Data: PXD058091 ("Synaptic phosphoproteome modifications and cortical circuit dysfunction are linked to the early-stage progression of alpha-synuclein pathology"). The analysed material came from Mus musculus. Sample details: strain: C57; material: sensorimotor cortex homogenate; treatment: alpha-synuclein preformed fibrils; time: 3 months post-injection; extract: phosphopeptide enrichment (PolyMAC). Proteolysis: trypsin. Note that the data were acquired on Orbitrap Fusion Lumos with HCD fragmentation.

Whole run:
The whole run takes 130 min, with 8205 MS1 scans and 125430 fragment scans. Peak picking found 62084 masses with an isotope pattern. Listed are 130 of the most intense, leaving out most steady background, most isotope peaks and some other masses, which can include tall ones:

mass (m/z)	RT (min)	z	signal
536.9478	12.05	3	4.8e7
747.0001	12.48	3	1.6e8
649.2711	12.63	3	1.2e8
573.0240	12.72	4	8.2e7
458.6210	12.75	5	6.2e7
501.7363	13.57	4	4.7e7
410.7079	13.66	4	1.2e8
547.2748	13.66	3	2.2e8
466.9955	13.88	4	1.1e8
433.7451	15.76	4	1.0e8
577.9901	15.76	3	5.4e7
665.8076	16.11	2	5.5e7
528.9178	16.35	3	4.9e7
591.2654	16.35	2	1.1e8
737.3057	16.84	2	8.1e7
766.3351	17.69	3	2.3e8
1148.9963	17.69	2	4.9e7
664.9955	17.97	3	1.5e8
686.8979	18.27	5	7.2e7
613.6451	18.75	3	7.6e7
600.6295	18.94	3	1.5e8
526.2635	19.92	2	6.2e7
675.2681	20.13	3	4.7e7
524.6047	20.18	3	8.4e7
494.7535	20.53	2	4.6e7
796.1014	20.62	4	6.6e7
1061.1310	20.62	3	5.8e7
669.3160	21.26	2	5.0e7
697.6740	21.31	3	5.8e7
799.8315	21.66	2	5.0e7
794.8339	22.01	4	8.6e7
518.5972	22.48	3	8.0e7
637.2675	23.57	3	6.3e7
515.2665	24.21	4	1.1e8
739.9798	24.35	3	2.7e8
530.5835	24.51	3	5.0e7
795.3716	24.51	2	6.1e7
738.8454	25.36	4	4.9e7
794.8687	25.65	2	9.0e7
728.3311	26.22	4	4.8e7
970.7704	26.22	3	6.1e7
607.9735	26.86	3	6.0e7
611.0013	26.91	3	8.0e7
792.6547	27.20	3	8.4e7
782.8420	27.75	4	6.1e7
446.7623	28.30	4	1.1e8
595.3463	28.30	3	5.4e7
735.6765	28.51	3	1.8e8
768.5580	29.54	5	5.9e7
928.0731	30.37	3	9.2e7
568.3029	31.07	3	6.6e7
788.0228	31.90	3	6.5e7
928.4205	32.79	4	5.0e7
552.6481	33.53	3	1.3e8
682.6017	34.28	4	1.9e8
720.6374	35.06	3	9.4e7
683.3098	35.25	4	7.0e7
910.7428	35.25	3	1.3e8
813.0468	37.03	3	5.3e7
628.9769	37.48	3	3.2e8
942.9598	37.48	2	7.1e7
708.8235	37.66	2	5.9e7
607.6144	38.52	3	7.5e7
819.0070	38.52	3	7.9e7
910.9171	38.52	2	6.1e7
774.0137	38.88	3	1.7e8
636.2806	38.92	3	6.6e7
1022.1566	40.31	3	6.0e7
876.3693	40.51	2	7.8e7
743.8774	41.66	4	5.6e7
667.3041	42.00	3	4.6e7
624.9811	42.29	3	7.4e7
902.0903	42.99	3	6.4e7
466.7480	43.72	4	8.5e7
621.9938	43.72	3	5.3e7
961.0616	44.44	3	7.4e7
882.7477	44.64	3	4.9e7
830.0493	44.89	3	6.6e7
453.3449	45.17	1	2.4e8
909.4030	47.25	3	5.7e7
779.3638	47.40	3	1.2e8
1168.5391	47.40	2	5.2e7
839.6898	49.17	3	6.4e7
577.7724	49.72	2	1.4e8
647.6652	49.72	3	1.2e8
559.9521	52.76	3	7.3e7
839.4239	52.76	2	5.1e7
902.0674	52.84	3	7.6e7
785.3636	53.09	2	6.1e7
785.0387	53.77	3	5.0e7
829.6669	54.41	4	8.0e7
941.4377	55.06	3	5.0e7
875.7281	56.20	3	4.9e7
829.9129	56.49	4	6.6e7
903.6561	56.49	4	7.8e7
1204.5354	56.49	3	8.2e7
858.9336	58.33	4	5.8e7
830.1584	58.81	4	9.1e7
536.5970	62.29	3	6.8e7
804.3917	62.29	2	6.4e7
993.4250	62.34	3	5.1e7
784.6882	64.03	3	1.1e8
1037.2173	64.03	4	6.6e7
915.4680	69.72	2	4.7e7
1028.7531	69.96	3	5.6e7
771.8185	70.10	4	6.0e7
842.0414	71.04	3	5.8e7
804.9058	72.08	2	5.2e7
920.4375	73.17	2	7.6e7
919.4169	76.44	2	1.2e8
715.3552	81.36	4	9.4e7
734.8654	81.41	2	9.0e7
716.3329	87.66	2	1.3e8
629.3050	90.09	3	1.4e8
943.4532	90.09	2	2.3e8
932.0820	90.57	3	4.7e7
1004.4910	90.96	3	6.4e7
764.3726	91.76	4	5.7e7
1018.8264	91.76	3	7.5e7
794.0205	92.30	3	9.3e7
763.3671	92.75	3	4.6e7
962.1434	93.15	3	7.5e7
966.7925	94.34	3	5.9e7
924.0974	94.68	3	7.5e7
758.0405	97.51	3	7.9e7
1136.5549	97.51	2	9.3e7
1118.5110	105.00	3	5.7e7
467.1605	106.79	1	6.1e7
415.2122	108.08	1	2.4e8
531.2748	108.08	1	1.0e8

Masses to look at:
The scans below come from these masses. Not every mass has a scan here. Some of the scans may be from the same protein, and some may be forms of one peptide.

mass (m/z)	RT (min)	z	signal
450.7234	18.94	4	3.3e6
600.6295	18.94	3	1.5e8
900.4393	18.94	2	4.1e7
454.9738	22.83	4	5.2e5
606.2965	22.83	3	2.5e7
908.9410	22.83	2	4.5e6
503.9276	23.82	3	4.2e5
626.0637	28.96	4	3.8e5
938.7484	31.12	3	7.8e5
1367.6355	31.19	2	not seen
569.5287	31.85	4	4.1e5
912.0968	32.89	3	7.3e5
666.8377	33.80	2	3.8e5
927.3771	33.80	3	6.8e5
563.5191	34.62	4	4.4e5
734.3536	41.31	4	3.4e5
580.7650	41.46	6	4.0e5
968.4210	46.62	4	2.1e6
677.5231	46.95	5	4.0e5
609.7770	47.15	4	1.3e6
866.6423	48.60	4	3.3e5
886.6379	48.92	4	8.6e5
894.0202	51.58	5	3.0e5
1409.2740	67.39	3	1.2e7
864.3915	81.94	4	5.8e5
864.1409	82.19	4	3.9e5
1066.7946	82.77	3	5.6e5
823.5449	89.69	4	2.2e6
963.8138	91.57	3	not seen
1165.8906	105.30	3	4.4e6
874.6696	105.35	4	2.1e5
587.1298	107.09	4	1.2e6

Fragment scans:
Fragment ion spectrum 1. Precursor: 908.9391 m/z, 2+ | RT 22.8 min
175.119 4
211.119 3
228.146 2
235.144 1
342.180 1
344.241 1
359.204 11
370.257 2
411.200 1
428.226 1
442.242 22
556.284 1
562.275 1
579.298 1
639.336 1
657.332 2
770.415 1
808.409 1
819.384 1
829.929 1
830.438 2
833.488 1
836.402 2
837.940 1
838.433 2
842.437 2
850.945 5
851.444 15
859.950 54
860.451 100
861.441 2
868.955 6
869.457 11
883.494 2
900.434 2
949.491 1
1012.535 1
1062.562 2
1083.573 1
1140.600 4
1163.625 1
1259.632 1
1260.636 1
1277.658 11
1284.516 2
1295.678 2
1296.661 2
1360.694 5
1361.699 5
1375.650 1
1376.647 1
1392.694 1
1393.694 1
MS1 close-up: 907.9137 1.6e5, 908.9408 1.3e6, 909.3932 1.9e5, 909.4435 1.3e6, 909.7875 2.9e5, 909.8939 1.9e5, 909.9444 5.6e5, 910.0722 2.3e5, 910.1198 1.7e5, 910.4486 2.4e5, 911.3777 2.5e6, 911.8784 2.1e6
Best hit: ARVDHGAEIITQS[Phospho]PSR
Conf.: confident
Not ruled out: none close
Peak labels: 175.119 = y1 +R, 359.204 = y3 +PS, 1375.650 = y12, 228.146 = b2 +AR, 442.242 = b4 +VD, 579.298 = b5 +H, 836.402 = b8 +GAE, 949.491 = b9 +I, 1062.562 = b10 +I, 1163.625 = b11 +T, 342.180 = y3-17, 428.226 = y4-98, 556.284 = y5-98, 657.332 = y6-98, 770.415 = y7-98, 883.494 = y8-98, 1012.535 = y9-98, 1083.573 = y10-98, 1140.600 = y11-98, 1277.658 = y12-98, 639.336 = y12-98^2, 1392.694 = y13-98, 211.119 = b2-17, 562.275 = b5-17, 819.384 = b8-17, 1360.694 = b13-98, 808.409 = a8, 859.950 = precursor-98^2, 900.434 = precursor-17^2, 860.451 = precursor-98^2 M+1, 1361.699 = b13-98 M+1, 1376.647 = y12 M+1, 1393.694 = y13-98 M+1

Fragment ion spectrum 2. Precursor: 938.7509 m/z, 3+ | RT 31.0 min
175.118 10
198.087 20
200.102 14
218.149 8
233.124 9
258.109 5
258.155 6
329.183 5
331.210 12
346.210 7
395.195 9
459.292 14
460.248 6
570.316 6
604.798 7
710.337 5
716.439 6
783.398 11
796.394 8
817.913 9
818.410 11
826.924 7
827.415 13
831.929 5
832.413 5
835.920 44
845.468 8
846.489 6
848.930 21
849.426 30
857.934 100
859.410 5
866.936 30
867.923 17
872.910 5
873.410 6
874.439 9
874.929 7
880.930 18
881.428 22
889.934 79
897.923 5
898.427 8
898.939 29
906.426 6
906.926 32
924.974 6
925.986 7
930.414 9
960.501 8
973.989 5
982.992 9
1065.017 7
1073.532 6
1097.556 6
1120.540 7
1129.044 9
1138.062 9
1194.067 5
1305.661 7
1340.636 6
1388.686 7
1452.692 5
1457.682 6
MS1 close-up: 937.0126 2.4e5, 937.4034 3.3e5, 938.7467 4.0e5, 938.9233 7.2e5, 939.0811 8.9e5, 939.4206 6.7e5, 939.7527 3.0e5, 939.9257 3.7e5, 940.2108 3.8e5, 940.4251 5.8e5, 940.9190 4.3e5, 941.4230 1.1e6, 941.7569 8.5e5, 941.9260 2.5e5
Best hit: GS[Phospho]AQES[Phospho]LDTISPKN[Deamidated]QHDEKELQAK
Conf.: leaning
Not ruled out: GS[Phospho]AQES[Phospho]LDTISPKNQ[Deamidated]HDEKELQAK (doubtful)
Peak labels (best match): 218.149 = y2 +AK, 346.210 = y3 +Q, 459.292 = y4 +L, 716.439 = y6 +KE, 845.468 = y7 +E, 960.501 = y8 +D, 1097.556 = y9 +H, 1340.636 = y11 +N[Deamidated]Q, 783.398 = y13^2 +PK, 826.924 = y14^2 +S, 329.183 = y3-17, 570.316 = y5-18, 604.798 = y10-17^2, 817.913 = y14-18^2, 818.410 = y14-17^2, 874.439 = y15-18^2, 874.929 = y15-17^2, 924.974 = y16-18^2, 982.992 = y17-17^2, 198.087 = b3-98

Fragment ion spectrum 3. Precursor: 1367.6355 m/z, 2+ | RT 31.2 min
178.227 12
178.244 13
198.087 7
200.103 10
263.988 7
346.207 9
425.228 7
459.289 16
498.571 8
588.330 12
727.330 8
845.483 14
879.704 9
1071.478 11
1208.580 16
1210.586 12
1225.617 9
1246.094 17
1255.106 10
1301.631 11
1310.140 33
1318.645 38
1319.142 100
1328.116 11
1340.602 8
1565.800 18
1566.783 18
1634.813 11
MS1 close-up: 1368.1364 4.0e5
Best hit: GS[Phospho]AQESLDTISPKN[Deamidated]QHDEKELQAK
Conf.: leaning
Not ruled out: none close
Peak labels: 346.207 = y3 +QAK, 459.289 = y4 +L, 588.330 = y5 +E, 845.483 = y7 +EK, 1225.617 = y10 +QHD, 1565.800 = y13 +PKN[Deamidated], 1208.580 = y10-17, 1634.813 = y14-18, 198.087 = b3-98, 1071.478 = b11-98, 1318.645 = precursor-98^2, 1319.142 = precursor-98^2 M+1

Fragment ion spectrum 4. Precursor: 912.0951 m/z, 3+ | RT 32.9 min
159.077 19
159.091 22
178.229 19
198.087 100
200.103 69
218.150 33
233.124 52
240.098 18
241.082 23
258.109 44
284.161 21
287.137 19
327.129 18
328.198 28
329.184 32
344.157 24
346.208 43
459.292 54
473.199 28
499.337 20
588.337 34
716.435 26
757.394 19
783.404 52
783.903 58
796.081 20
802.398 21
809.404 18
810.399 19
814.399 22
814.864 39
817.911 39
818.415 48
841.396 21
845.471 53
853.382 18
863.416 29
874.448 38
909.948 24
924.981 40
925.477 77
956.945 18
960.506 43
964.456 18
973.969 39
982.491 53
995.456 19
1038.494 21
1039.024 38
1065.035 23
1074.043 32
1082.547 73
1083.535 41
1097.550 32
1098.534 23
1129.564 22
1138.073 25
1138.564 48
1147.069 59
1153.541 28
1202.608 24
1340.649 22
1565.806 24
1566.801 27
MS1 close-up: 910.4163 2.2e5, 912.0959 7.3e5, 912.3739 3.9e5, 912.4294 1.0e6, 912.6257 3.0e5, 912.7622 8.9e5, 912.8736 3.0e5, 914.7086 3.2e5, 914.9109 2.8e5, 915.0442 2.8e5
Best hit: GSAQES[Phospho]LDTISPKN[Deamidated]QHDEKELQAK
Conf.: leaning
Not ruled out: GSAQES[Phospho]LDTISPKNQ[Deamidated]HDEKELQAK (doubtful)
Peak labels (best match): 218.150 = y2 +AK, 346.208 = y3 +Q, 459.292 = y4 +L, 588.337 = y5 +E, 716.435 = y6 +K, 845.471 = y7 +E, 960.506 = y8 +D, 1097.550 = y9 +H, 1340.649 = y11 +N[Deamidated]Q, 1565.806 = y13 +PK, 783.404 = y13^2, 344.157 = b4, 473.199 = b5 +E, 328.198 = y3-18, 329.184 = y3-17, 817.911 = y14-18^2, 818.415 = y14-17^2, 874.448 = y15-18^2, 924.981 = y16-18^2, 925.477 = y16-17^2, 982.491 = y17-18^2, 1039.024 = y18-18^2, 1082.547 = y19-98^2, 1147.069 = y20-98^2, 198.087 = b3-18, 327.129 = b4-17, 159.077 = internal SA, 200.103 = internal AQ, 240.098 = internal QE-18, 258.109 = internal QE, 287.137 = internal SAQ, 783.903 = y13^2 M+1, 1566.801 = y13 M+1

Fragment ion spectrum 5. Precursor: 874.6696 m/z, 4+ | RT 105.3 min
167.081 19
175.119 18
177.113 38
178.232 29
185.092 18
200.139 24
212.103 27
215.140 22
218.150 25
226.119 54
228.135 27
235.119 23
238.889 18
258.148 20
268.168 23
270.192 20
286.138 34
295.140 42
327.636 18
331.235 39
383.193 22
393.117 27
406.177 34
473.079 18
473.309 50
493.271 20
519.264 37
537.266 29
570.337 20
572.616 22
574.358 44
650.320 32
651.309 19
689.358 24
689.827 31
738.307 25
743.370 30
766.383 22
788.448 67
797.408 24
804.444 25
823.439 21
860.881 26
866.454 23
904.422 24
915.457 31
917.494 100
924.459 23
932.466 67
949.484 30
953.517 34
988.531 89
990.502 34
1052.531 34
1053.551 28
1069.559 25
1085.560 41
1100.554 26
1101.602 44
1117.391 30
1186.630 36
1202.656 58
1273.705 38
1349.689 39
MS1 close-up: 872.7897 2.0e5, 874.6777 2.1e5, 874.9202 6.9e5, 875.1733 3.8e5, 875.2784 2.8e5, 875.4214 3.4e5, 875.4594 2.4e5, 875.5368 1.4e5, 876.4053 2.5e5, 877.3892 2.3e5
Best hit: RLSNVSSS[Phospho]GS[Phospho]INLLES[Phospho]PQLATLAEDVTAALAK
Conf.: doubtful
Not ruled out: RLSNVSS[Phospho]SGS[Phospho]INLLES[Phospho]PQLATLAEDVTAALAK (doubtful); RLSNVS[Phospho]SSGS[Phospho]INLLES[Phospho]PQLATLAEDVTAALAK (doubtful); RLSNVSS[Phospho]S[Phospho]GSINLLES[Phospho]PQLATLAEDVTAALAK (doubtful)
Peak labels (best match): 218.150 = y2 +AK, 331.235 = y3 +L, 473.309 = y5 +AA, 574.358 = y6 +T, 788.448 = y8 +DV, 917.494 = y9 +E, 988.531 = y10 +A, 1101.602 = y11 +L, 1202.656 = y12 +T, 1273.705 = y13 +A, 270.192 = b2 +RL, 570.337 = b5 +SNV, 200.139 = y2-18, 393.117 = internal S[Phospho]PQ

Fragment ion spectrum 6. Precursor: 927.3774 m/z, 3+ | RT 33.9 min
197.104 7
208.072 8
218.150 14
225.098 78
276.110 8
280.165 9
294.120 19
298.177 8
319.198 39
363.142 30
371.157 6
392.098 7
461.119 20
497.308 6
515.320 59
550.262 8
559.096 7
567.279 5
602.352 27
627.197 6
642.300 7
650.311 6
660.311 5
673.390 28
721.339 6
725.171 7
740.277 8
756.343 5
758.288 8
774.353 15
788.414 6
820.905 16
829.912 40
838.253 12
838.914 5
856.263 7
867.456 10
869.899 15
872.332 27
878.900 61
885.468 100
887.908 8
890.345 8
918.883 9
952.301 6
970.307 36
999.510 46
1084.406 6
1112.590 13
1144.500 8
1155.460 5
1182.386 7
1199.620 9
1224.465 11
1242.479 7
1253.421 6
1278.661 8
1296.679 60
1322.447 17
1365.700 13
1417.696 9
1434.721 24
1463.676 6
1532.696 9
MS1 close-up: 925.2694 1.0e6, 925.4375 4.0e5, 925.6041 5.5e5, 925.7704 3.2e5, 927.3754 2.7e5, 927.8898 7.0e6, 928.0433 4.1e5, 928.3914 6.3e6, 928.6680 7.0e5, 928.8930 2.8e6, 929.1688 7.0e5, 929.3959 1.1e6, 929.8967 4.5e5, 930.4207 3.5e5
Best hit: EESY[Phospho]ESSGEHESLTMESLKPDEGK as its M+2 isotope
Conf.: doubtful
Not ruled out: EES[Phospho]YESSGEHESLTMESLKPDEGK as its M+2 isotope (doubtful)
Peak labels (best match): 567.279 = y10^2, 1434.721 = y13 +SLT, 1417.696 = y13-17

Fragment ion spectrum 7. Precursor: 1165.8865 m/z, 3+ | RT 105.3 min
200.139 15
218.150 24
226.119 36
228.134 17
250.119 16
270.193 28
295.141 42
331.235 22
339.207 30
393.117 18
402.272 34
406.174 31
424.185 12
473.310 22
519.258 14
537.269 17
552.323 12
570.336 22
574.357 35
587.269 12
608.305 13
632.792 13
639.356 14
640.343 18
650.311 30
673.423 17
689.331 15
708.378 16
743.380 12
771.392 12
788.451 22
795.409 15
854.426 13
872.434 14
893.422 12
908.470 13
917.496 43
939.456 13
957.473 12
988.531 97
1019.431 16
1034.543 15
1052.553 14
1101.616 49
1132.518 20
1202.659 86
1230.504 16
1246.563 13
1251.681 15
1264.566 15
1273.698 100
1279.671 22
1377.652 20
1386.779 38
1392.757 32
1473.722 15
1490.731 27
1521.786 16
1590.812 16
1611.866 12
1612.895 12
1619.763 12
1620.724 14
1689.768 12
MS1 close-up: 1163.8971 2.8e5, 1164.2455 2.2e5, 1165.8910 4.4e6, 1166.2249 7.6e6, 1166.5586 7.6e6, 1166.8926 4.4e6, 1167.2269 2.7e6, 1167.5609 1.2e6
Best hit: RLS[Phospho]NVSSSGS[Phospho]INLLES[Phospho]PQLATLAEDVTAALAK
Conf.: doubtful
Not ruled out: RLS[Phospho]NVSSS[Phospho]GSINLLES[Phospho]PQLATLAEDVTAALAK (doubtful); RLS[Phospho]NVSS[Phospho]SGSINLLES[Phospho]PQLATLAEDVTAALAK (doubtful); RLSNVS[Phospho]S[Phospho]SGSINLLES[Phospho]PQLATLAEDVTAALAK (doubtful)
Peak labels (best match): 218.150 = y2 +AK, 331.235 = y3 +L, 402.272 = y4 +A, 473.310 = y5 +A, 574.357 = y6 +T, 673.423 = y7 +V, 788.451 = y8 +D, 917.496 = y9 +E, 988.531 = y10 +A, 1101.616 = y11 +L, 1202.659 = y12 +T, 1273.698 = y13 +A, 1386.779 = y14 +L, 270.193 = b2 +RL, 200.139 = y2-18, 552.323 = b5-98, 639.356 = b6-98, 1230.504 = b11-18, 1264.566 = b12-98, 632.792 = b12-98^2, 1377.652 = b13-98, 689.331 = b13-98^2, 1490.731 = b14-98, 226.119 = internal PQ, 228.134 = internal IN, 393.117 = internal S[Phospho]PQ

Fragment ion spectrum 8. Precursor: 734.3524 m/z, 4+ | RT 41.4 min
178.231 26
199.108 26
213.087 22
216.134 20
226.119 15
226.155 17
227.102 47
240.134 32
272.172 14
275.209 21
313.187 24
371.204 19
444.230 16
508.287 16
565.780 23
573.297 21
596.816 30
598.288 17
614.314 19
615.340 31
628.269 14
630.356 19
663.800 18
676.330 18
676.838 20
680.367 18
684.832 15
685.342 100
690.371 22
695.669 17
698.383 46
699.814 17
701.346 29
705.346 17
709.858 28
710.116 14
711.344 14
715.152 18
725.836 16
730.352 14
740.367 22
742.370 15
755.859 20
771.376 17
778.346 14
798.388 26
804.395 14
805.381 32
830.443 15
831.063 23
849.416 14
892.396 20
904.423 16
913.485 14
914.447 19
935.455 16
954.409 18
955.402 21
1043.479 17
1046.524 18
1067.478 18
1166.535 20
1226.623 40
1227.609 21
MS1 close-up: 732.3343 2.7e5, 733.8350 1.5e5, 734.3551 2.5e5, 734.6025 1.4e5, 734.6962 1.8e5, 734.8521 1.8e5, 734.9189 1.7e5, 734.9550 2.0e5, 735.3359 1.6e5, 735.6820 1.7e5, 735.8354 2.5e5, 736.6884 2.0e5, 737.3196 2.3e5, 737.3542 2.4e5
Best hit: no reliable match

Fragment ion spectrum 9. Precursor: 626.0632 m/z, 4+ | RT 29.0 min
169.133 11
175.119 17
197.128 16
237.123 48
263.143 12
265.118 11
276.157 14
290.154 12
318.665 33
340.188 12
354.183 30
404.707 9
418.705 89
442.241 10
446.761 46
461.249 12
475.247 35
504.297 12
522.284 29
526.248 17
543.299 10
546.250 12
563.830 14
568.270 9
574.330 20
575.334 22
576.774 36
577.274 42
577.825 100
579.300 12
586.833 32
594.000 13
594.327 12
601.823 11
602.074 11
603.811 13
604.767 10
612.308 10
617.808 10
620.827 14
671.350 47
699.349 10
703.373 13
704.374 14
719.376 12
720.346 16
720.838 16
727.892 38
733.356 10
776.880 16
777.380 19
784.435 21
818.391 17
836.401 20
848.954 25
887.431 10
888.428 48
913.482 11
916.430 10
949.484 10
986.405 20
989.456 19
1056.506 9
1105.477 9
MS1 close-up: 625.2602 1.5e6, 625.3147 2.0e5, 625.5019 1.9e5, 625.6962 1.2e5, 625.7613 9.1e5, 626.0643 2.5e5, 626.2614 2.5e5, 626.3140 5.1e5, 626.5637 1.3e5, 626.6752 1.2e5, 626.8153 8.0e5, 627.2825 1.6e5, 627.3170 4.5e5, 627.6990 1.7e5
Against scan 1, the neutral mass is about 684.36 Da heavier. Recurring here: that scan's b4, b5, b8, b9 and y1.
Best hit: ARVDHGAEIITQS[Phospho]PSRSSVASPR
Conf.: fairly confident
Not ruled out: none close
Peak labels: 175.119 = y1 +R, 703.373 = y7, 522.284 = y10^2 +PSR, 776.880 = y14^2, 442.241 = b4, 579.300 = b5 +H, 290.154 = b5^2, 318.665 = b6^2 +G, 354.183 = b7^2 +A, 836.401 = b8 +E, 418.705 = b8^2, 949.484 = b9 +I, 475.247 = b9^2, 620.827 = y12-98^2, 671.350 = y13-98^2, 727.892 = y14-98^2, 784.435 = y15-98^2, 848.954 = y16-98^2, 818.391 = b8-18, 720.838 = b13-18^2, 777.380 = y14^2 M+1

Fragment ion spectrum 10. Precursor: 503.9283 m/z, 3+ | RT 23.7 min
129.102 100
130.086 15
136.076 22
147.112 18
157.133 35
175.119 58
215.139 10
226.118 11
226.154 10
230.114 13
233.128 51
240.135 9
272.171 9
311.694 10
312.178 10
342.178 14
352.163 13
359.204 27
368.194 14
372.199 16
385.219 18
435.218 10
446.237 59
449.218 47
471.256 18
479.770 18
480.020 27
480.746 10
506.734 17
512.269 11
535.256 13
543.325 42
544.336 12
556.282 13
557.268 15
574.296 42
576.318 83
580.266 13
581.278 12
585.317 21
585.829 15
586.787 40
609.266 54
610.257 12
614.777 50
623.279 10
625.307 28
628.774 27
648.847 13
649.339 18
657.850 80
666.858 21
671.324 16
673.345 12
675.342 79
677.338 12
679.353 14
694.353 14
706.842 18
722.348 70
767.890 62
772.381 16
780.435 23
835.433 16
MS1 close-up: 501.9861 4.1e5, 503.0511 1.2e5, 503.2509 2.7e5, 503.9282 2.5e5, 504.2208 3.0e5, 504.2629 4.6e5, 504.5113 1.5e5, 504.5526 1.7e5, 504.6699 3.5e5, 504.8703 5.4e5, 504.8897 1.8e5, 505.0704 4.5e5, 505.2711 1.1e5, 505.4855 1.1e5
Best hit: VDHGAEIITQSPSR
Conf.: confident
Not ruled out: none close
Peak labels: 175.119 = y1 +R, 359.204 = y3 +PS, 446.237 = y4 +S, 574.296 = y5 +Q, 675.342 = y6 +T, 352.163 = b3 +VDH, 609.266 = b6 +GAE, 722.348 = b7 +I, 835.433 = b8 +I, 342.178 = y3-17, 556.282 = y5-18, 557.268 = y5-17, 694.353 = a7

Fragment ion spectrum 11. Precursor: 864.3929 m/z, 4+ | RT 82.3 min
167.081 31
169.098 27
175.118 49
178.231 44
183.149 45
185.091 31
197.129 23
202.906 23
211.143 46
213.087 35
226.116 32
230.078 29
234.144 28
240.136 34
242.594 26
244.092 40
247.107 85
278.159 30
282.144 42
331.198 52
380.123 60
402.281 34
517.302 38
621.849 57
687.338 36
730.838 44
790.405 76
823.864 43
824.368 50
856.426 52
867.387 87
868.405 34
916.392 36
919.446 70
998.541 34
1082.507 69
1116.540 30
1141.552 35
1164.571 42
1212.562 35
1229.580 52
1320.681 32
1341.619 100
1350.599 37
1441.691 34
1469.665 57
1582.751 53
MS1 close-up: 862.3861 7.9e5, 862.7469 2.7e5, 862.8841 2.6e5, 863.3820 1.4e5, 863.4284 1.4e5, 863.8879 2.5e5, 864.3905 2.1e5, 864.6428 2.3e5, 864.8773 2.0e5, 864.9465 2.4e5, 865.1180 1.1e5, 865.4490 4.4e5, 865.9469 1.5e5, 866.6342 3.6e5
Best hit: YTVPLPS[Phospho]PVQDSENLSGESGSFYEGTDDKVR as its M+1 isotope
Conf.: tentative
Not ruled out: YT[Phospho]VPLPSPVQDSENLSGESGSFYEGTDDKVR as its M+1 isotope (doubtful); YTVPLPSPVQDS[Phospho]ENLSGESGSFYEGTDDKVR as its M+1 isotope (doubtful)
Peak labels (best match): 175.118 = y1 +R, 402.281 = y3 +KV, 517.302 = y4 +D, 790.405 = y7 +GTD, 919.446 = y8 +E, 1082.507 = y9 +Y, 1229.580 = y10 +F, 730.838 = y13^2 +SGS, 823.864 = y15^2 +GE, 867.387 = y16^2 +S, 1212.562 = y10-17, 247.107 = b2-18, 824.368 = y15^2 M+1

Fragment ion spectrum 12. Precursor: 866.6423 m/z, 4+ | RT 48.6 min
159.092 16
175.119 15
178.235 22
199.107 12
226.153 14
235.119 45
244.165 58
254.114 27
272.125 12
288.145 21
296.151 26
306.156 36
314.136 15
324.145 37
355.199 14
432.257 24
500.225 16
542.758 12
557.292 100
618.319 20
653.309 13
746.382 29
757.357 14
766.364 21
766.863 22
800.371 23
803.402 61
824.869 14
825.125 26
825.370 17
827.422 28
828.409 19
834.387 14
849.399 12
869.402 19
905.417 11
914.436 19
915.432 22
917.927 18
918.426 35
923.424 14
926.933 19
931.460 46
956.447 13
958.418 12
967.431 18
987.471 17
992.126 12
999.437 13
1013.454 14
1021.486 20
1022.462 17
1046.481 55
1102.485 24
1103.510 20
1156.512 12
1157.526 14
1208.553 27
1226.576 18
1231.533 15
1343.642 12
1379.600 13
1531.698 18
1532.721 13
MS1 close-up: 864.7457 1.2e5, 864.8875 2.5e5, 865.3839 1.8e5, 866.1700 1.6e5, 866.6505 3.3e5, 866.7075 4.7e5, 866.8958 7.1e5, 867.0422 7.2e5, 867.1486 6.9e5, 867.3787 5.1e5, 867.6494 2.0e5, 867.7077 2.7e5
Best hit: APHWTSASLTEAAAHPHS[Phospho]PEMKDQGGAGEGLSR
Conf.: tentative
Not ruled out: APHWTS[Phospho]ASLTEAAAHPHSPEMKDQGGAGEGLSR (doubtful); APHWTSAS[Phospho]LTEAAAHPHSPEMKDQGGAGEGLSR (doubtful); APHWTSASLT[Phospho]EAAAHPHSPEMKDQGGAGEGLSR (doubtful)
Peak labels (best match): 175.119 = y1 +R, 432.257 = y4 +GLS, 618.319 = y6 +GE, 746.382 = y8 +GA, 803.402 = y9 +G, 931.460 = y10 +Q, 1046.481 = y11 +D, 653.309 = y13^2 +MK, 1531.698 = y15 +PE, 306.156 = b3 +APH, 766.364 = b15^2, 914.436 = y10-17, 869.402 = y17-98^2, 958.418 = y18-17^2, 1157.526 = y23-98^2, 1343.642 = y27-98^2, 288.145 = b3-18, 757.357 = b15-18^2, 917.927 = b18-98^2, 1379.600 = b26-17^2, 254.114 = internal EAA-18, 272.125 = internal EAA, 159.092 = imm. W, 766.863 = b15^2 M+1, 915.432 = y10-17 M+1, 918.426 = b18-98^2 M+1

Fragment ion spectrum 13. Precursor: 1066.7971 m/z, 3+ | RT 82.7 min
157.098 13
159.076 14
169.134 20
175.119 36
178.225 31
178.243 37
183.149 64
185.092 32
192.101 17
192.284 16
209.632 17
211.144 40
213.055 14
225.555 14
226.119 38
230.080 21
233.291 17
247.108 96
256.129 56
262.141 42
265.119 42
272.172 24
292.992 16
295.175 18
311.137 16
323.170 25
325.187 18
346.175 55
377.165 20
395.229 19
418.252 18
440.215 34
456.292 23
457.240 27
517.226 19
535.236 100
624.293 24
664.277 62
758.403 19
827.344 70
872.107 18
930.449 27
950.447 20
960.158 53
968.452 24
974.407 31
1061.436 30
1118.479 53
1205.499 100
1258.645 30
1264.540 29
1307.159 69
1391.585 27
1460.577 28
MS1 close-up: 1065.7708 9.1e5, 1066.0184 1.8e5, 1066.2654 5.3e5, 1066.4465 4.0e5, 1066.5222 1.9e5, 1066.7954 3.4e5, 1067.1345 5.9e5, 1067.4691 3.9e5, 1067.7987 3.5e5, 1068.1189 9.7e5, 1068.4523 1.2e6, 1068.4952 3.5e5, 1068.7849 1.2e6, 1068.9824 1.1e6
Best hit: YTVPLPSPVQDSENLS[Phospho]GESGSFYEGTDDK
Conf.: leaning
Not ruled out: YTVPLPS[Phospho]PVQDSENLSGESGSFYEGTDDK (doubtful); YTVPLPSPVQDS[Phospho]ENLSGESGSFYEGTDDK (doubtful)
Peak labels (best match): 262.141 = y2 +DK, 377.165 = y3 +D, 535.236 = y5 +GT, 664.277 = y6 +E, 827.344 = y7 +Y, 974.407 = y8 +F, 1061.436 = y9 +S, 1118.479 = y10 +G, 1205.499 = y11 +S, 1391.585 = y13 +GE, 265.119 = b2 +YT, 758.403 = b7, 517.226 = y5-18, 1460.577 = y14-98, 247.108 = b2-18, 346.175 = b3-18, 157.098 = internal PS-28, 159.076 = internal GT, 183.149 = internal PL-28, 185.092 = internal PS, 211.144 = internal PL, 311.137 = internal FY, 325.187 = internal PVQ, 395.229 = internal PLPS, 440.215 = internal PVQD

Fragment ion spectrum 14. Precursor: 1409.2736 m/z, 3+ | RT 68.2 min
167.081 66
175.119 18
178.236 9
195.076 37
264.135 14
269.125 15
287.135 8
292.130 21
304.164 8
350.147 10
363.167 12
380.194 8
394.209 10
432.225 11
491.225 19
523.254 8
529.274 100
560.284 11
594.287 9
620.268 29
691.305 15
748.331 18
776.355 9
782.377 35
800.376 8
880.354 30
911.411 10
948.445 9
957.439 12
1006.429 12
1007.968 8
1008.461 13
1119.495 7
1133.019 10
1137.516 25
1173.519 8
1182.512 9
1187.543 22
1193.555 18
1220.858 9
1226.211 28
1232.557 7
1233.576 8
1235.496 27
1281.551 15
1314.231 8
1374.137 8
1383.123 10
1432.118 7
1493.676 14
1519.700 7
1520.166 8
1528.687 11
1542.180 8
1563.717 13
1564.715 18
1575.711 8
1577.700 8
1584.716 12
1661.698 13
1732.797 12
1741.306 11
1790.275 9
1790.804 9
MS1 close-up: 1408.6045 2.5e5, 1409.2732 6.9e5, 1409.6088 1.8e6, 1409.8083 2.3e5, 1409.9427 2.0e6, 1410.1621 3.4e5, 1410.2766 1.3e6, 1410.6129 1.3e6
Best hit: ASQPS[Phospho]PPAQEAGYSTLAQSYTPDHPSELPEEPSS[Phospho]PQER
Conf.: doubtful
Not ruled out: ASQPSPPAQEAGYSTLAQSYT[Phospho]PDHPSELPEEPSS[Phospho]PQER (doubtful); ASQPS[Phospho]PPAQEAGYSTLAQSYTPDHPSELPEEPS[Phospho]SPQER (doubtful)
Peak labels (best match): 175.119 = y1 +R, 304.164 = y2 +E, 432.225 = y3 +Q, 529.274 = y4 +P, 880.354 = y7 +PSS[Phospho], 1235.496 = y10 +PEE, 1661.698 = y14, 287.135 = b3 +ASQ, 782.377 = y7-98, 911.411 = y8-98, 1137.516 = y10-98, 1563.717 = y14-98, 269.125 = b3-18, 292.130 = internal AGY, 350.147 = internal PDH, 394.209 = internal PPAQ, 523.254 = internal PPAQE, 594.287 = internal PPAQEA, 1564.715 = y14-98 M+1

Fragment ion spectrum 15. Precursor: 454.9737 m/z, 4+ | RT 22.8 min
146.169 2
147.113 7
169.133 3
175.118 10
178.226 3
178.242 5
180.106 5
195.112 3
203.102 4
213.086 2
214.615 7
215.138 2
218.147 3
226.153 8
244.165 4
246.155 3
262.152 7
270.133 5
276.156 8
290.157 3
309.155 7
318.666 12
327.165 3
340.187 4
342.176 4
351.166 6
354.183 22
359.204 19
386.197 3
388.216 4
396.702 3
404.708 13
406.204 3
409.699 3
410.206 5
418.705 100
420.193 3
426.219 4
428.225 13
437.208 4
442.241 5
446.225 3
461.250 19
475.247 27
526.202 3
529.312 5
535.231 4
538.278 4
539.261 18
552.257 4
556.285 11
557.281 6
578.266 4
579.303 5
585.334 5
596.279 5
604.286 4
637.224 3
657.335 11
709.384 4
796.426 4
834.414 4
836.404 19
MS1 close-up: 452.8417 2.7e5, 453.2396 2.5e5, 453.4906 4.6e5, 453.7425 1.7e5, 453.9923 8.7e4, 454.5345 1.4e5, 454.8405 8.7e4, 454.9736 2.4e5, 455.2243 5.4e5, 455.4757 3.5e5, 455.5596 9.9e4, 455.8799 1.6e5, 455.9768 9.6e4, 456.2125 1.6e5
Same neutral mass as scan 1, at another charge and at about the same time. Shared peaks include scan 1's b4, b5, b8, y1 and y3.
Best hit: ARVDHGAEIITQS[Phospho]PSR
Conf.: confident
Not ruled out: none close
Peak labels: 175.118 = y1 +R, 262.152 = y2 +S, 359.204 = y3 +P, 180.106 = y3^2, 526.202 = y4 +S[Phospho], 442.241 = b4, 579.303 = b5 +H, 290.157 = b5^2, 318.666 = b6^2 +G, 354.183 = b7^2 +A, 836.404 = b8 +E, 418.705 = b8^2, 475.247 = b9^2 +I, 342.176 = y3-17, 428.225 = y4-98, 214.615 = y4-98^2, 556.285 = y5-98, 657.335 = y6-98, 409.699 = b8-18^2, 215.138 = internal IT

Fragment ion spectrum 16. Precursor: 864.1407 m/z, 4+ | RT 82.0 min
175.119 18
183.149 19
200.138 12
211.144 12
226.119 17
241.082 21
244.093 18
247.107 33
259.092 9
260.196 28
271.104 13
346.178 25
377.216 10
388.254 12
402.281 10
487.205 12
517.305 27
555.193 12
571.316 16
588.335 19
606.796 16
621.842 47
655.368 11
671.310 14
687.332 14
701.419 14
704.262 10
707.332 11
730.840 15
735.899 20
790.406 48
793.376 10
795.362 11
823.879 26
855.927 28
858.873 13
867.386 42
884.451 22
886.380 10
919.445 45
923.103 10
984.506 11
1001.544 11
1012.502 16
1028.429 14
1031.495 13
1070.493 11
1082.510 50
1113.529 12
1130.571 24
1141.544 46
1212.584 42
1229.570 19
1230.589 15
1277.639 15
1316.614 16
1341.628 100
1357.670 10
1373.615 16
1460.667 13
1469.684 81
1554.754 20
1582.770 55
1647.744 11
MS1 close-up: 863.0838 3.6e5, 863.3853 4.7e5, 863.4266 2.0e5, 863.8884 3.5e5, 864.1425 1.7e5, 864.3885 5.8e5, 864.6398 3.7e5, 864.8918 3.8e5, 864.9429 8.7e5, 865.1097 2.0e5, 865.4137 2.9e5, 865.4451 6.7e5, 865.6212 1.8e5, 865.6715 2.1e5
Best hit: YTVPLPS[Phospho]PVQDSENLSGESGSFYEGTDDKVR
Conf.: tentative
Not ruled out: YT[Phospho]VPLPSPVQDSENLSGESGSFYEGTDDKVR (doubtful); YTVPLPSPVQDS[Phospho]ENLSGESGSFYEGTDDKVR (doubtful)
Peak labels (best match): 175.119 = y1 +R, 402.281 = y3 +KV, 517.305 = y4 +D, 790.406 = y7 +GTD, 919.445 = y8 +E, 1082.510 = y9 +Y, 1229.570 = y10 +F, 1316.614 = y11 +S, 1373.615 = y12 +G, 687.332 = y12^2, 1460.667 = y13 +S, 730.840 = y13^2, 795.362 = y14^2 +E, 823.879 = y15^2 +G, 867.386 = y16^2 +S, 858.873 = y16-17^2, 247.107 = b2-18, 346.178 = b3-18, 704.262 = internal PS[Phospho]PVQD

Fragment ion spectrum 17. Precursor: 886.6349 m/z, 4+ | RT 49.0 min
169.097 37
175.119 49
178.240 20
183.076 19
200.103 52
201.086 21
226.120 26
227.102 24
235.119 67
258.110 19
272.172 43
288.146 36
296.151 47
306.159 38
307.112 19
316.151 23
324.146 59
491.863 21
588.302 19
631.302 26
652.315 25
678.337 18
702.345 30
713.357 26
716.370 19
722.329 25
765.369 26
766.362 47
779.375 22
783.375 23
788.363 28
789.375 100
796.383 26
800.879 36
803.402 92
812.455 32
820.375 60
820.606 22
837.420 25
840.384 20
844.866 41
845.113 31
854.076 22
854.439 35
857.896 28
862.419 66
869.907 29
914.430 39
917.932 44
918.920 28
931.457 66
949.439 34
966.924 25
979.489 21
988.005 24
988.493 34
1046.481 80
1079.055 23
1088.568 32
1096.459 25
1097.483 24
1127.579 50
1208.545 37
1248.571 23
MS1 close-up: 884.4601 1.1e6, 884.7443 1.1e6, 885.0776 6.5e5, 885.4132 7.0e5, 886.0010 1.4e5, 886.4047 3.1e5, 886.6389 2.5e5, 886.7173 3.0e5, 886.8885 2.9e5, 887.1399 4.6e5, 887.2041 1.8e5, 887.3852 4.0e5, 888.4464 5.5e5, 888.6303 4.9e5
Best hit: APHWTS[Phospho]ASLTEAAAHPHS[Phospho]PEMKDQGGAGEGLSR
Conf.: tentative
Not ruled out: APHWTSAS[Phospho]LTEAAAHPHS[Phospho]PEMKDQGGAGEGLSR (doubtful); APHWT[Phospho]SASLTEAAAHPHS[Phospho]PEMKDQGGAGEGLSR (doubtful); APHWTSASLT[Phospho]EAAAHPHS[Phospho]PEMKDQGGAGEGLSR (doubtful)
Peak labels (best match): 175.119 = y1 +R, 803.402 = y9, 931.457 = y10 +Q, 1046.481 = y11 +D, 766.362 = y15^2, 966.924 = y18^2 +PHS[Phospho], 169.097 = b2 +AP, 306.159 = b3 +H, 914.430 = y10-17, 800.879 = y16-98^2, 917.932 = y18-98^2, 1097.483 = y21-18^2, 288.146 = b3-18, 820.375 = b8-98, 258.110 = internal AGE

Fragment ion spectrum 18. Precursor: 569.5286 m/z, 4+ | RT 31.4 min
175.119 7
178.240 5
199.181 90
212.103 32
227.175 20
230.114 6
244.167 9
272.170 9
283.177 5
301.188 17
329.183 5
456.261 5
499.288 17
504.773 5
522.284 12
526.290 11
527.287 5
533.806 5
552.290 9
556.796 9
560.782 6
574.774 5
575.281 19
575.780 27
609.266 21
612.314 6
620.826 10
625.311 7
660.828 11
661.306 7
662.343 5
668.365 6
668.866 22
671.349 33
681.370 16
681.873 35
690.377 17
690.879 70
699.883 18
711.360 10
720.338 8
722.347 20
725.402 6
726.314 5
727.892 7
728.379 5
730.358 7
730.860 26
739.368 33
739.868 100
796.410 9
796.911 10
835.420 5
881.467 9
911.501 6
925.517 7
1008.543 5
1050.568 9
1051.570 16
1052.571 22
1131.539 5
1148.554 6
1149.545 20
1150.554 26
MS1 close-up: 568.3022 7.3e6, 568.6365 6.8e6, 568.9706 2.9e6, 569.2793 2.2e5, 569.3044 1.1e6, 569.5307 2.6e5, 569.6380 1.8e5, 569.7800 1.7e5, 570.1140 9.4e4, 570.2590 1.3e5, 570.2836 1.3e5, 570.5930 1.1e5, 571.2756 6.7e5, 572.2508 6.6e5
Best hit: VDHGAEIITQS[Phospho]PSRSSVASPR as its M+1 isotope
Conf.: fairly confident
Not ruled out: none close
Peak labels: 175.119 = y1 +R, 272.170 = y2 +P, 522.284 = y10^2, 720.338 = y13^2 +TQS[Phospho], 609.266 = b6, 722.347 = b7 +I, 835.420 = b8 +I, 556.796 = y11-98^2, 620.826 = y12-98^2, 661.306 = y12-17^2, 671.349 = y13-98^2, 727.892 = y14-98^2

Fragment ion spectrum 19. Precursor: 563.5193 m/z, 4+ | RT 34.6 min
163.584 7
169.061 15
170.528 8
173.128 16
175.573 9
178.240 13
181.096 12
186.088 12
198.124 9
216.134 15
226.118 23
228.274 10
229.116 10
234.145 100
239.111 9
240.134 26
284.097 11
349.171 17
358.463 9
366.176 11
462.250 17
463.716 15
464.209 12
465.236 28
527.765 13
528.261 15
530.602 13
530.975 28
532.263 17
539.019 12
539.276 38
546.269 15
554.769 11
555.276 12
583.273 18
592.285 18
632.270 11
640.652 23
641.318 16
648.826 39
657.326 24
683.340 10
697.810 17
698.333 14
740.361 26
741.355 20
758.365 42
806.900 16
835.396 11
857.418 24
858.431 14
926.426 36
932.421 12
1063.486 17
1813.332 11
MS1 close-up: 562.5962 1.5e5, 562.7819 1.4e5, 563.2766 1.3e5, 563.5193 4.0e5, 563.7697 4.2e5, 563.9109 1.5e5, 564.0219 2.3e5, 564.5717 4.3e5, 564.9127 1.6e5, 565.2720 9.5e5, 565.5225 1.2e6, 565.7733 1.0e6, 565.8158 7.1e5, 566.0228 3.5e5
Best hit: ANDKLDTVLEKS[Phospho]EEHIDSK
Conf.: confident
Not ruled out: none close
Peak labels: 234.145 = y2 +SK, 349.171 = y3 +D, 462.250 = y4 +I, 697.810 = y11^2, 186.088 = b2 +AN, 657.326 = b6, 758.365 = b7 +T, 216.134 = y2-18, 926.426 = y8-98, 463.716 = y8-98^2, 527.765 = y9-98^2, 592.285 = y10-98^2, 632.270 = y10-18^2, 648.826 = y11-98^2, 169.061 = b2-17, 740.361 = b7-18, 539.019 = precursor-98^4, 229.116 = internal LD, 366.176 = internal HID

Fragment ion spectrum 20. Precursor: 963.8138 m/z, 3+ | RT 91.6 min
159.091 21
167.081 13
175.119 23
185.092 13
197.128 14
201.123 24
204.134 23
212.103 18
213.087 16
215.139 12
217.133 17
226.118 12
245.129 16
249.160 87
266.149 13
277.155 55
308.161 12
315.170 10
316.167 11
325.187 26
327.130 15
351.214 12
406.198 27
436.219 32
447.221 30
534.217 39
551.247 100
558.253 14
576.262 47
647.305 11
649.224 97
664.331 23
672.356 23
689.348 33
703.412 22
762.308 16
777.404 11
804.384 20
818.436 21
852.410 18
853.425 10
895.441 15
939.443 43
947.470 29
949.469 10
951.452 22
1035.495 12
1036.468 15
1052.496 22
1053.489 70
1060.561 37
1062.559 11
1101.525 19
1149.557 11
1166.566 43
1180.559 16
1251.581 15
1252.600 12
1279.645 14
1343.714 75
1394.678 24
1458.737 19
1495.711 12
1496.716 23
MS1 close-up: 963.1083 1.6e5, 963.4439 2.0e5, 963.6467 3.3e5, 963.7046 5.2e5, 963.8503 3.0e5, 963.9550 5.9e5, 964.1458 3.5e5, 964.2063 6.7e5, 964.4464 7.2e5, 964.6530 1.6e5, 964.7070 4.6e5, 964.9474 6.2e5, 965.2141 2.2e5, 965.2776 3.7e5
Best hit: DLQGMEGEKLPPVPFAQTFGTNLEDR
Conf.: fairly confident
Not ruled out: none close
Peak labels: 175.119 = y1 +R, 804.384 = y7, 951.452 = y8 +F, 1052.496 = y9 +T, 1180.559 = y10 +Q, 1251.581 = y11 +A, 1495.711 = y13 +PF, 1101.525 = b10, 1394.678 = b13 +PPV, 689.348 = b13-17^2, 201.123 = a2

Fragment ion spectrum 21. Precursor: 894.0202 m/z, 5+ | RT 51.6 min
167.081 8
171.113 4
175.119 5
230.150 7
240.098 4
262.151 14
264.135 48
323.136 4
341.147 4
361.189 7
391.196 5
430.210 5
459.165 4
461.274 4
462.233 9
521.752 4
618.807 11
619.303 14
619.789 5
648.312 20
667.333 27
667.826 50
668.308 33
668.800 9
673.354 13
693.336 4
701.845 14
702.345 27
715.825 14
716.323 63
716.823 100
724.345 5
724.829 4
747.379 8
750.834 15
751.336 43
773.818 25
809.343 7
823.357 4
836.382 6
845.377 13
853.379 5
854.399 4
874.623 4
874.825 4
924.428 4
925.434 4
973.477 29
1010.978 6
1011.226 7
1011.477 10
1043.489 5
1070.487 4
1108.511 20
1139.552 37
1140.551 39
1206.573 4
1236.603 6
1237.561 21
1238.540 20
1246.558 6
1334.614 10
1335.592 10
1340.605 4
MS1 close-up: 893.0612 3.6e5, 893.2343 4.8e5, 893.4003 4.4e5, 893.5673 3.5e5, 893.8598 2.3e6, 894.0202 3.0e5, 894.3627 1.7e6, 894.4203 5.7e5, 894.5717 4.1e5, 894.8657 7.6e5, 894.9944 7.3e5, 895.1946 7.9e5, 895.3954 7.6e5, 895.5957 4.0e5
Best hit: VTKPDLVHQEAVDKEESYESSGEHESLTMES[Phospho]LKPDEGKK
Conf.: doubtful
Not ruled out: VTKPDLVHQEAVDKEESY[Phospho]ESSGEHESLTMESLKPDEGKK (doubtful); VTKPDLVHQEAVDKEESYESSGEHES[Phospho]LTMESLKPDEGKK (doubtful); VTKPDLVHQEAVDKEES[Phospho]YESSGEHESLTMESLKPDEGKK (doubtful)
Peak labels (best match): 461.274 = y4, 673.354 = y6 +PD, 1238.540 = y32^3, 262.151 = b5-18^2, 1206.573 = b22-17^2

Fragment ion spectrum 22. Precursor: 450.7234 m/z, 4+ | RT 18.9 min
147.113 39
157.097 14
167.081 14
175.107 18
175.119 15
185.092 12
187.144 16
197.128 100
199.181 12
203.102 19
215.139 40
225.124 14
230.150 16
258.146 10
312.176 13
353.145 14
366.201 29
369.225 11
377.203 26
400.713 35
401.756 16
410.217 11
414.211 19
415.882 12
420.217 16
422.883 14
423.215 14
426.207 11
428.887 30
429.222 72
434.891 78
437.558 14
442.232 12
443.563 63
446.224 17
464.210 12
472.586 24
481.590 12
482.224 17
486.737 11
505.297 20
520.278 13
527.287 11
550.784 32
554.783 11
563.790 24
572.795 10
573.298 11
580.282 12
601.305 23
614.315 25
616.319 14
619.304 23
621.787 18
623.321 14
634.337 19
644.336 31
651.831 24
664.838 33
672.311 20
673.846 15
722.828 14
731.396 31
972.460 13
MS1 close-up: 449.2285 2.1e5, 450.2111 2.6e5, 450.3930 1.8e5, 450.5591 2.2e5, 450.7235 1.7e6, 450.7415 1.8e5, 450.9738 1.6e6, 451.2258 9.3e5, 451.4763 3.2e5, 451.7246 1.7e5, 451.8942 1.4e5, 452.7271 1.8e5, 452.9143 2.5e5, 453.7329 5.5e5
Best hit: ELITTKDTS[Phospho]PEKTEK
Conf.: fairly confident
Not ruled out: none close
Peak labels: 147.113 = y1 +K, 377.203 = y3 +TE, 505.297 = y4 +K, 634.337 = y5 +E, 731.396 = y6 +P, 366.201 = y6^2, 621.787 = y10^2, 672.311 = y11^2 +T, 722.828 = y12^2 +T, 482.224 = y12^3, 258.146 = y2-18, 616.319 = y5-18, 400.713 = y7-98^2, 572.795 = y10-98^2, 623.321 = y11-98^2, 673.846 = y12-98^2, 225.124 = b2-18, 215.139 = a2, 446.224 = precursor-18^4, 573.298 = y10-98^2 M+1

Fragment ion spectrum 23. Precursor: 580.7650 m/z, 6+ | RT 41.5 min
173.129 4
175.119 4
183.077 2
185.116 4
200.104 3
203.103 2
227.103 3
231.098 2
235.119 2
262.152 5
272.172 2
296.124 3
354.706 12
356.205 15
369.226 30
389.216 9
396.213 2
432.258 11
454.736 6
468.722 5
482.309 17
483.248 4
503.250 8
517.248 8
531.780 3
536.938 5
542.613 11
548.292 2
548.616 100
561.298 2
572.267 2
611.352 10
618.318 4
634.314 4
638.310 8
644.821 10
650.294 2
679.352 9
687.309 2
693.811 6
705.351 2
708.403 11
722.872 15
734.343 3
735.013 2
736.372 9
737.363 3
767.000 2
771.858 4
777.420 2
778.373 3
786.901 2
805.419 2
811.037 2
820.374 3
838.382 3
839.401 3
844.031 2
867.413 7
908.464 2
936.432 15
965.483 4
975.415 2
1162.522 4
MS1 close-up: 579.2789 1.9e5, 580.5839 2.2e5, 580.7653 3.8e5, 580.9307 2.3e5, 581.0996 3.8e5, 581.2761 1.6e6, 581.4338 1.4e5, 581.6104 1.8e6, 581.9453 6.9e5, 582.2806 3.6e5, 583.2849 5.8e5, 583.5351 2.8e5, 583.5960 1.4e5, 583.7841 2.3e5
Best hit: APHWTSASLTEAAAHPHS[Phospho]PEM[Oxidation]KDQGGAGEGLSR
Conf.: tentative
Not ruled out: APHWTSASLT[Phospho]EAAAHPHSPEM[Oxidation]KDQGGAGEGLSR (doubtful)
Peak labels (best match): 175.119 = y1 +R, 262.152 = y2 +S, 432.258 = y4 +GL, 561.298 = y5 +E, 618.318 = y6 +G, 767.000 = y22^3, 838.382 = b8, 820.374 = b8-18

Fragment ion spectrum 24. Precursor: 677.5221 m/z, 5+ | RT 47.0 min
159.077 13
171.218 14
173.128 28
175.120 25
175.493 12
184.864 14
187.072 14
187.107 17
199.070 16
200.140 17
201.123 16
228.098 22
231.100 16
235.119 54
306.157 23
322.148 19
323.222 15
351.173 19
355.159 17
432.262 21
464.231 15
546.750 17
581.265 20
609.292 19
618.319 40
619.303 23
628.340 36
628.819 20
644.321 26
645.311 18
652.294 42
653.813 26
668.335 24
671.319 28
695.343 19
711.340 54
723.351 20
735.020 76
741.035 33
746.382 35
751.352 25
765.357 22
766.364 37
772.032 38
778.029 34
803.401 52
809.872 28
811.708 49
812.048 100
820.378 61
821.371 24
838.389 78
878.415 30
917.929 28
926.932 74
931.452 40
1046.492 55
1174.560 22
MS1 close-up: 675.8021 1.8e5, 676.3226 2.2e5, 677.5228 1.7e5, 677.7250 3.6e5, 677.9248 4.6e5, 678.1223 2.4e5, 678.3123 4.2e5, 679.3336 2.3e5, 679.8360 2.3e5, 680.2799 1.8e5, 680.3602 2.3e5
Best hit: APHWTSASLTEAAAHPHSPEMKDQGGAGEGLSR
Conf.: confident
Not ruled out: none close
Peak labels: 175.120 = y1 +R, 432.262 = y4 +GLS, 618.319 = y6 +GE, 746.382 = y8 +GA, 803.401 = y9 +G, 931.452 = y10 +Q, 1046.492 = y11 +D, 1174.560 = y12 +K, 809.872 = y16^2, 878.415 = y17^2 +H, 711.340 = y21^3, 735.020 = y22^3 +A, 778.029 = y23^3 +E, 811.708 = y24^3 +T, 306.157 = b3 +APH, 751.352 = b7, 838.389 = b8 +S, 766.364 = b15^2, 926.932 = b18^2 +PHS, 644.321 = y13-18^2, 820.378 = b8-18, 917.929 = b18-18^2, 159.077 = internal SA, 173.128 = internal SL-28, 187.072 = internal GE, 201.123 = internal SL, 235.119 = internal PH, 322.148 = internal PHS, 812.048 = y24^3 M+1

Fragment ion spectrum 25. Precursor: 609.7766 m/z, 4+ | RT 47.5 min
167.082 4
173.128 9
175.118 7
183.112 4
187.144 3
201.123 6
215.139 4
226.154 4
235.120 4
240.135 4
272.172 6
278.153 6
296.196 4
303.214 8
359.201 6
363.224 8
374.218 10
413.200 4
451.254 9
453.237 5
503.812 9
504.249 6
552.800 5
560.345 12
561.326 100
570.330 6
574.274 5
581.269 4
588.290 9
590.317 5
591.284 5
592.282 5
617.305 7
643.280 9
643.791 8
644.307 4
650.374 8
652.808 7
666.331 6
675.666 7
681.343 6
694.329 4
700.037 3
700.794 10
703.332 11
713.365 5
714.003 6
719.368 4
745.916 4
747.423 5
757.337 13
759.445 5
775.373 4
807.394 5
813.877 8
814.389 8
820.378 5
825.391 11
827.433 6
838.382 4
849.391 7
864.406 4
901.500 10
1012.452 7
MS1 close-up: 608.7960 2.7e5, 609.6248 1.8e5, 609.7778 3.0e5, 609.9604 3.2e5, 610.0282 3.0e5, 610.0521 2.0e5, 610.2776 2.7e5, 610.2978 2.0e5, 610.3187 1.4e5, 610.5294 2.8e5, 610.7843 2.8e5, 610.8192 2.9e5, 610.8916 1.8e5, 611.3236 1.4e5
Best hit: APHWTSASLT[Phospho]EAAAHPHSPEMK
Conf.: doubtful
Not ruled out: APHWTS[Phospho]ASLTEAAAHPHSPEMK (doubtful); APHWTSAS[Phospho]LTEAAAHPHSPEMK (doubtful); APHWT[Phospho]SASLTEAAAHPHSPEMK (doubtful)
Peak labels (best match): 278.153 = y2 +MK, 504.249 = y4 +PE, 591.284 = y5 +S, 825.391 = y7 +PH, 413.200 = y7^2, 588.290 = y11^2, 652.808 = y12^2 +E, 838.382 = b8, 694.329 = y13-98^2, 820.378 = b8-18

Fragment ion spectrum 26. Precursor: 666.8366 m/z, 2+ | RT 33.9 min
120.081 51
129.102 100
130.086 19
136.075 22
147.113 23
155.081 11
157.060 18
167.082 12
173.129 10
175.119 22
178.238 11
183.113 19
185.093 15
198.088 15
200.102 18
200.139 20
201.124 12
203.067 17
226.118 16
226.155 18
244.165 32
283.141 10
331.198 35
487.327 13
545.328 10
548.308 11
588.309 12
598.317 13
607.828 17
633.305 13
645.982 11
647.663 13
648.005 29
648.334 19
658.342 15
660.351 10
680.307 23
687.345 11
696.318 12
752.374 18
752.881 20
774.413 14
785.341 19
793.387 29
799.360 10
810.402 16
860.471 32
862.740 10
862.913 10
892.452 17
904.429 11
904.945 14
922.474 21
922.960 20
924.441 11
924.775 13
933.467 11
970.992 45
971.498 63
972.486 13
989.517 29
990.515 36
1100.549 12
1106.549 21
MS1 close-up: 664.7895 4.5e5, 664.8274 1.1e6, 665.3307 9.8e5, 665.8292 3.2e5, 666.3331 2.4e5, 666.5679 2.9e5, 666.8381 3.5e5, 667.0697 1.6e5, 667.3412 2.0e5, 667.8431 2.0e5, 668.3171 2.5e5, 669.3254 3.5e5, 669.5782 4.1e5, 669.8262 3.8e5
Best hit: GSAQESLDTISPK
Conf.: confident
Not ruled out: none close
Peak labels: 147.113 = y1 +K, 244.165 = y2 +P, 331.198 = y3 +S, 545.328 = y5 +TI, 660.351 = y6 +D, 860.471 = y8 +SL, 989.517 = y9 +E, 129.102 = y1-18, 130.086 = y1-17, 226.155 = y2-18, 971.498 = y9-18, 972.486 = y9-17, 1100.549 = y10-17, 198.088 = b3-18
Likely also present: QVDVVITC[Carbamidomethyl]TGNK (2+, m/z 667.34): 680.307 = y6, 793.387 = y7, 892.452 = y8, 1106.549 = y10

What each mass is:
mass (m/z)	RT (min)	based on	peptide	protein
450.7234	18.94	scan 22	ELITTKDTS[Phospho]PEKTEK	Map2
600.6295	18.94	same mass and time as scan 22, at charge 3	ELITTKDTS[Phospho]PEKTEK	Map2
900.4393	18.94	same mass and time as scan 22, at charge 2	ELITTKDTS[Phospho]PEKTEK	Map2
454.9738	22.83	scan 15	ARVDHGAEIITQS[Phospho]PSR	Map2
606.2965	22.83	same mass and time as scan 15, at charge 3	ARVDHGAEIITQS[Phospho]PSR	Map2
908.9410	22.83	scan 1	ARVDHGAEIITQS[Phospho]PSR	Map2
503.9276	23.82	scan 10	VDHGAEIITQSPSR	Map2
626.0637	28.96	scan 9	ARVDHGAEIITQS[Phospho]PSRSSVASPR	Map2
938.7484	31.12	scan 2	GS[Phospho]AQES[Phospho]LDTISPKN[Deamidated]QHDEKELQAK (uncertain)	Map2
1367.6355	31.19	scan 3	GS[Phospho]AQESLDTISPKN[Deamidated]QHDEKELQAK (uncertain)	Map2, if the peptide is right
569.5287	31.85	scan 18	VDHGAEIITQS[Phospho]PSRSSVASPR as its M+1 isotope	Map2
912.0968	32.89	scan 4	GSAQES[Phospho]LDTISPKN[Deamidated]QHDEKELQAK (uncertain)	Map2
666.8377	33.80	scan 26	GSAQESLDTISPK	Map2
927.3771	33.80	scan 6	EESY[Phospho]ESSGEHESLTMESLKPDEGK as its M+2 isotope (only a guess)	Map2, if the peptide is right
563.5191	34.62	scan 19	ANDKLDTVLEKS[Phospho]EEHIDSK	Map2
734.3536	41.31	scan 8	unlabelled	-
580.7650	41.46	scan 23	APHWTSASLTEAAAHPHS[Phospho]PEM[Oxidation]KDQGGAGEGLSR (uncertain)	Map2, if the peptide is right
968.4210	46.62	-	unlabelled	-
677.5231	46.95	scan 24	APHWTSASLTEAAAHPHSPEMKDQGGAGEGLSR	Map2
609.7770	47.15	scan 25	APHWTSASLT[Phospho]EAAAHPHSPEMK (site uncertain)	Map2
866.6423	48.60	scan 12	APHWTSASLTEAAAHPHS[Phospho]PEMKDQGGAGEGLSR (site uncertain)	Map2
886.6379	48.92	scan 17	APHWTS[Phospho]ASLTEAAAHPHS[Phospho]PEMKDQGGAGEGLSR (site uncertain)	Map2
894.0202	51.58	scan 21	VTKPDLVHQEAVDKEESYESSGEHESLTMES[Phospho]LKPDEGKK (only a guess)	Map2, if the peptide is right
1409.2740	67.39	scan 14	ASQPS[Phospho]PPAQEAGYSTLAQSYTPDHPSELPEEPSS[Phospho]PQER (only a guess)	Map2, if the peptide is right
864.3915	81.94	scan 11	YTVPLPS[Phospho]PVQDSENLSGESGSFYEGTDDKVR as its M+1 isotope (site uncertain)	Map2
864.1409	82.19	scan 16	YTVPLPS[Phospho]PVQDSENLSGESGSFYEGTDDKVR (site uncertain)	Map2
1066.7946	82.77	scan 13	YTVPLPSPVQDSENLS[Phospho]GESGSFYEGTDDK (site uncertain)	Map2
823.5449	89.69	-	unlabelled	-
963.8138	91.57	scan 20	DLQGMEGEKLPPVPFAQTFGTNLEDR	Map2
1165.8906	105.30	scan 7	RLS[Phospho]NVSSSGS[Phospho]INLLES[Phospho]PQLATLAEDVTAALAK (only a guess)	Map2, if the peptide is right
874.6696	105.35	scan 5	RLSNVSSS[Phospho]GS[Phospho]INLLES[Phospho]PQLATLAEDVTAALAK (only a guess)	Map2, if the peptide is right
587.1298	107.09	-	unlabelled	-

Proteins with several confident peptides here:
- Scans 1, 2, 4, 9, 10, 11, 12, 13, 15, 16, 17, 18, 19, 20, 22, 24, 25 and 26: 13 peptides of Microtubule-associated protein 2 (Map2, P20357). These scans cover residues 11-43, 210-235, 598-621, 877-907, 958-976, 1005-1019 and 1771-1793 of its 1828 residues. Scans 3, 5, 6, 7, 14, 21 and 23 may belong here too.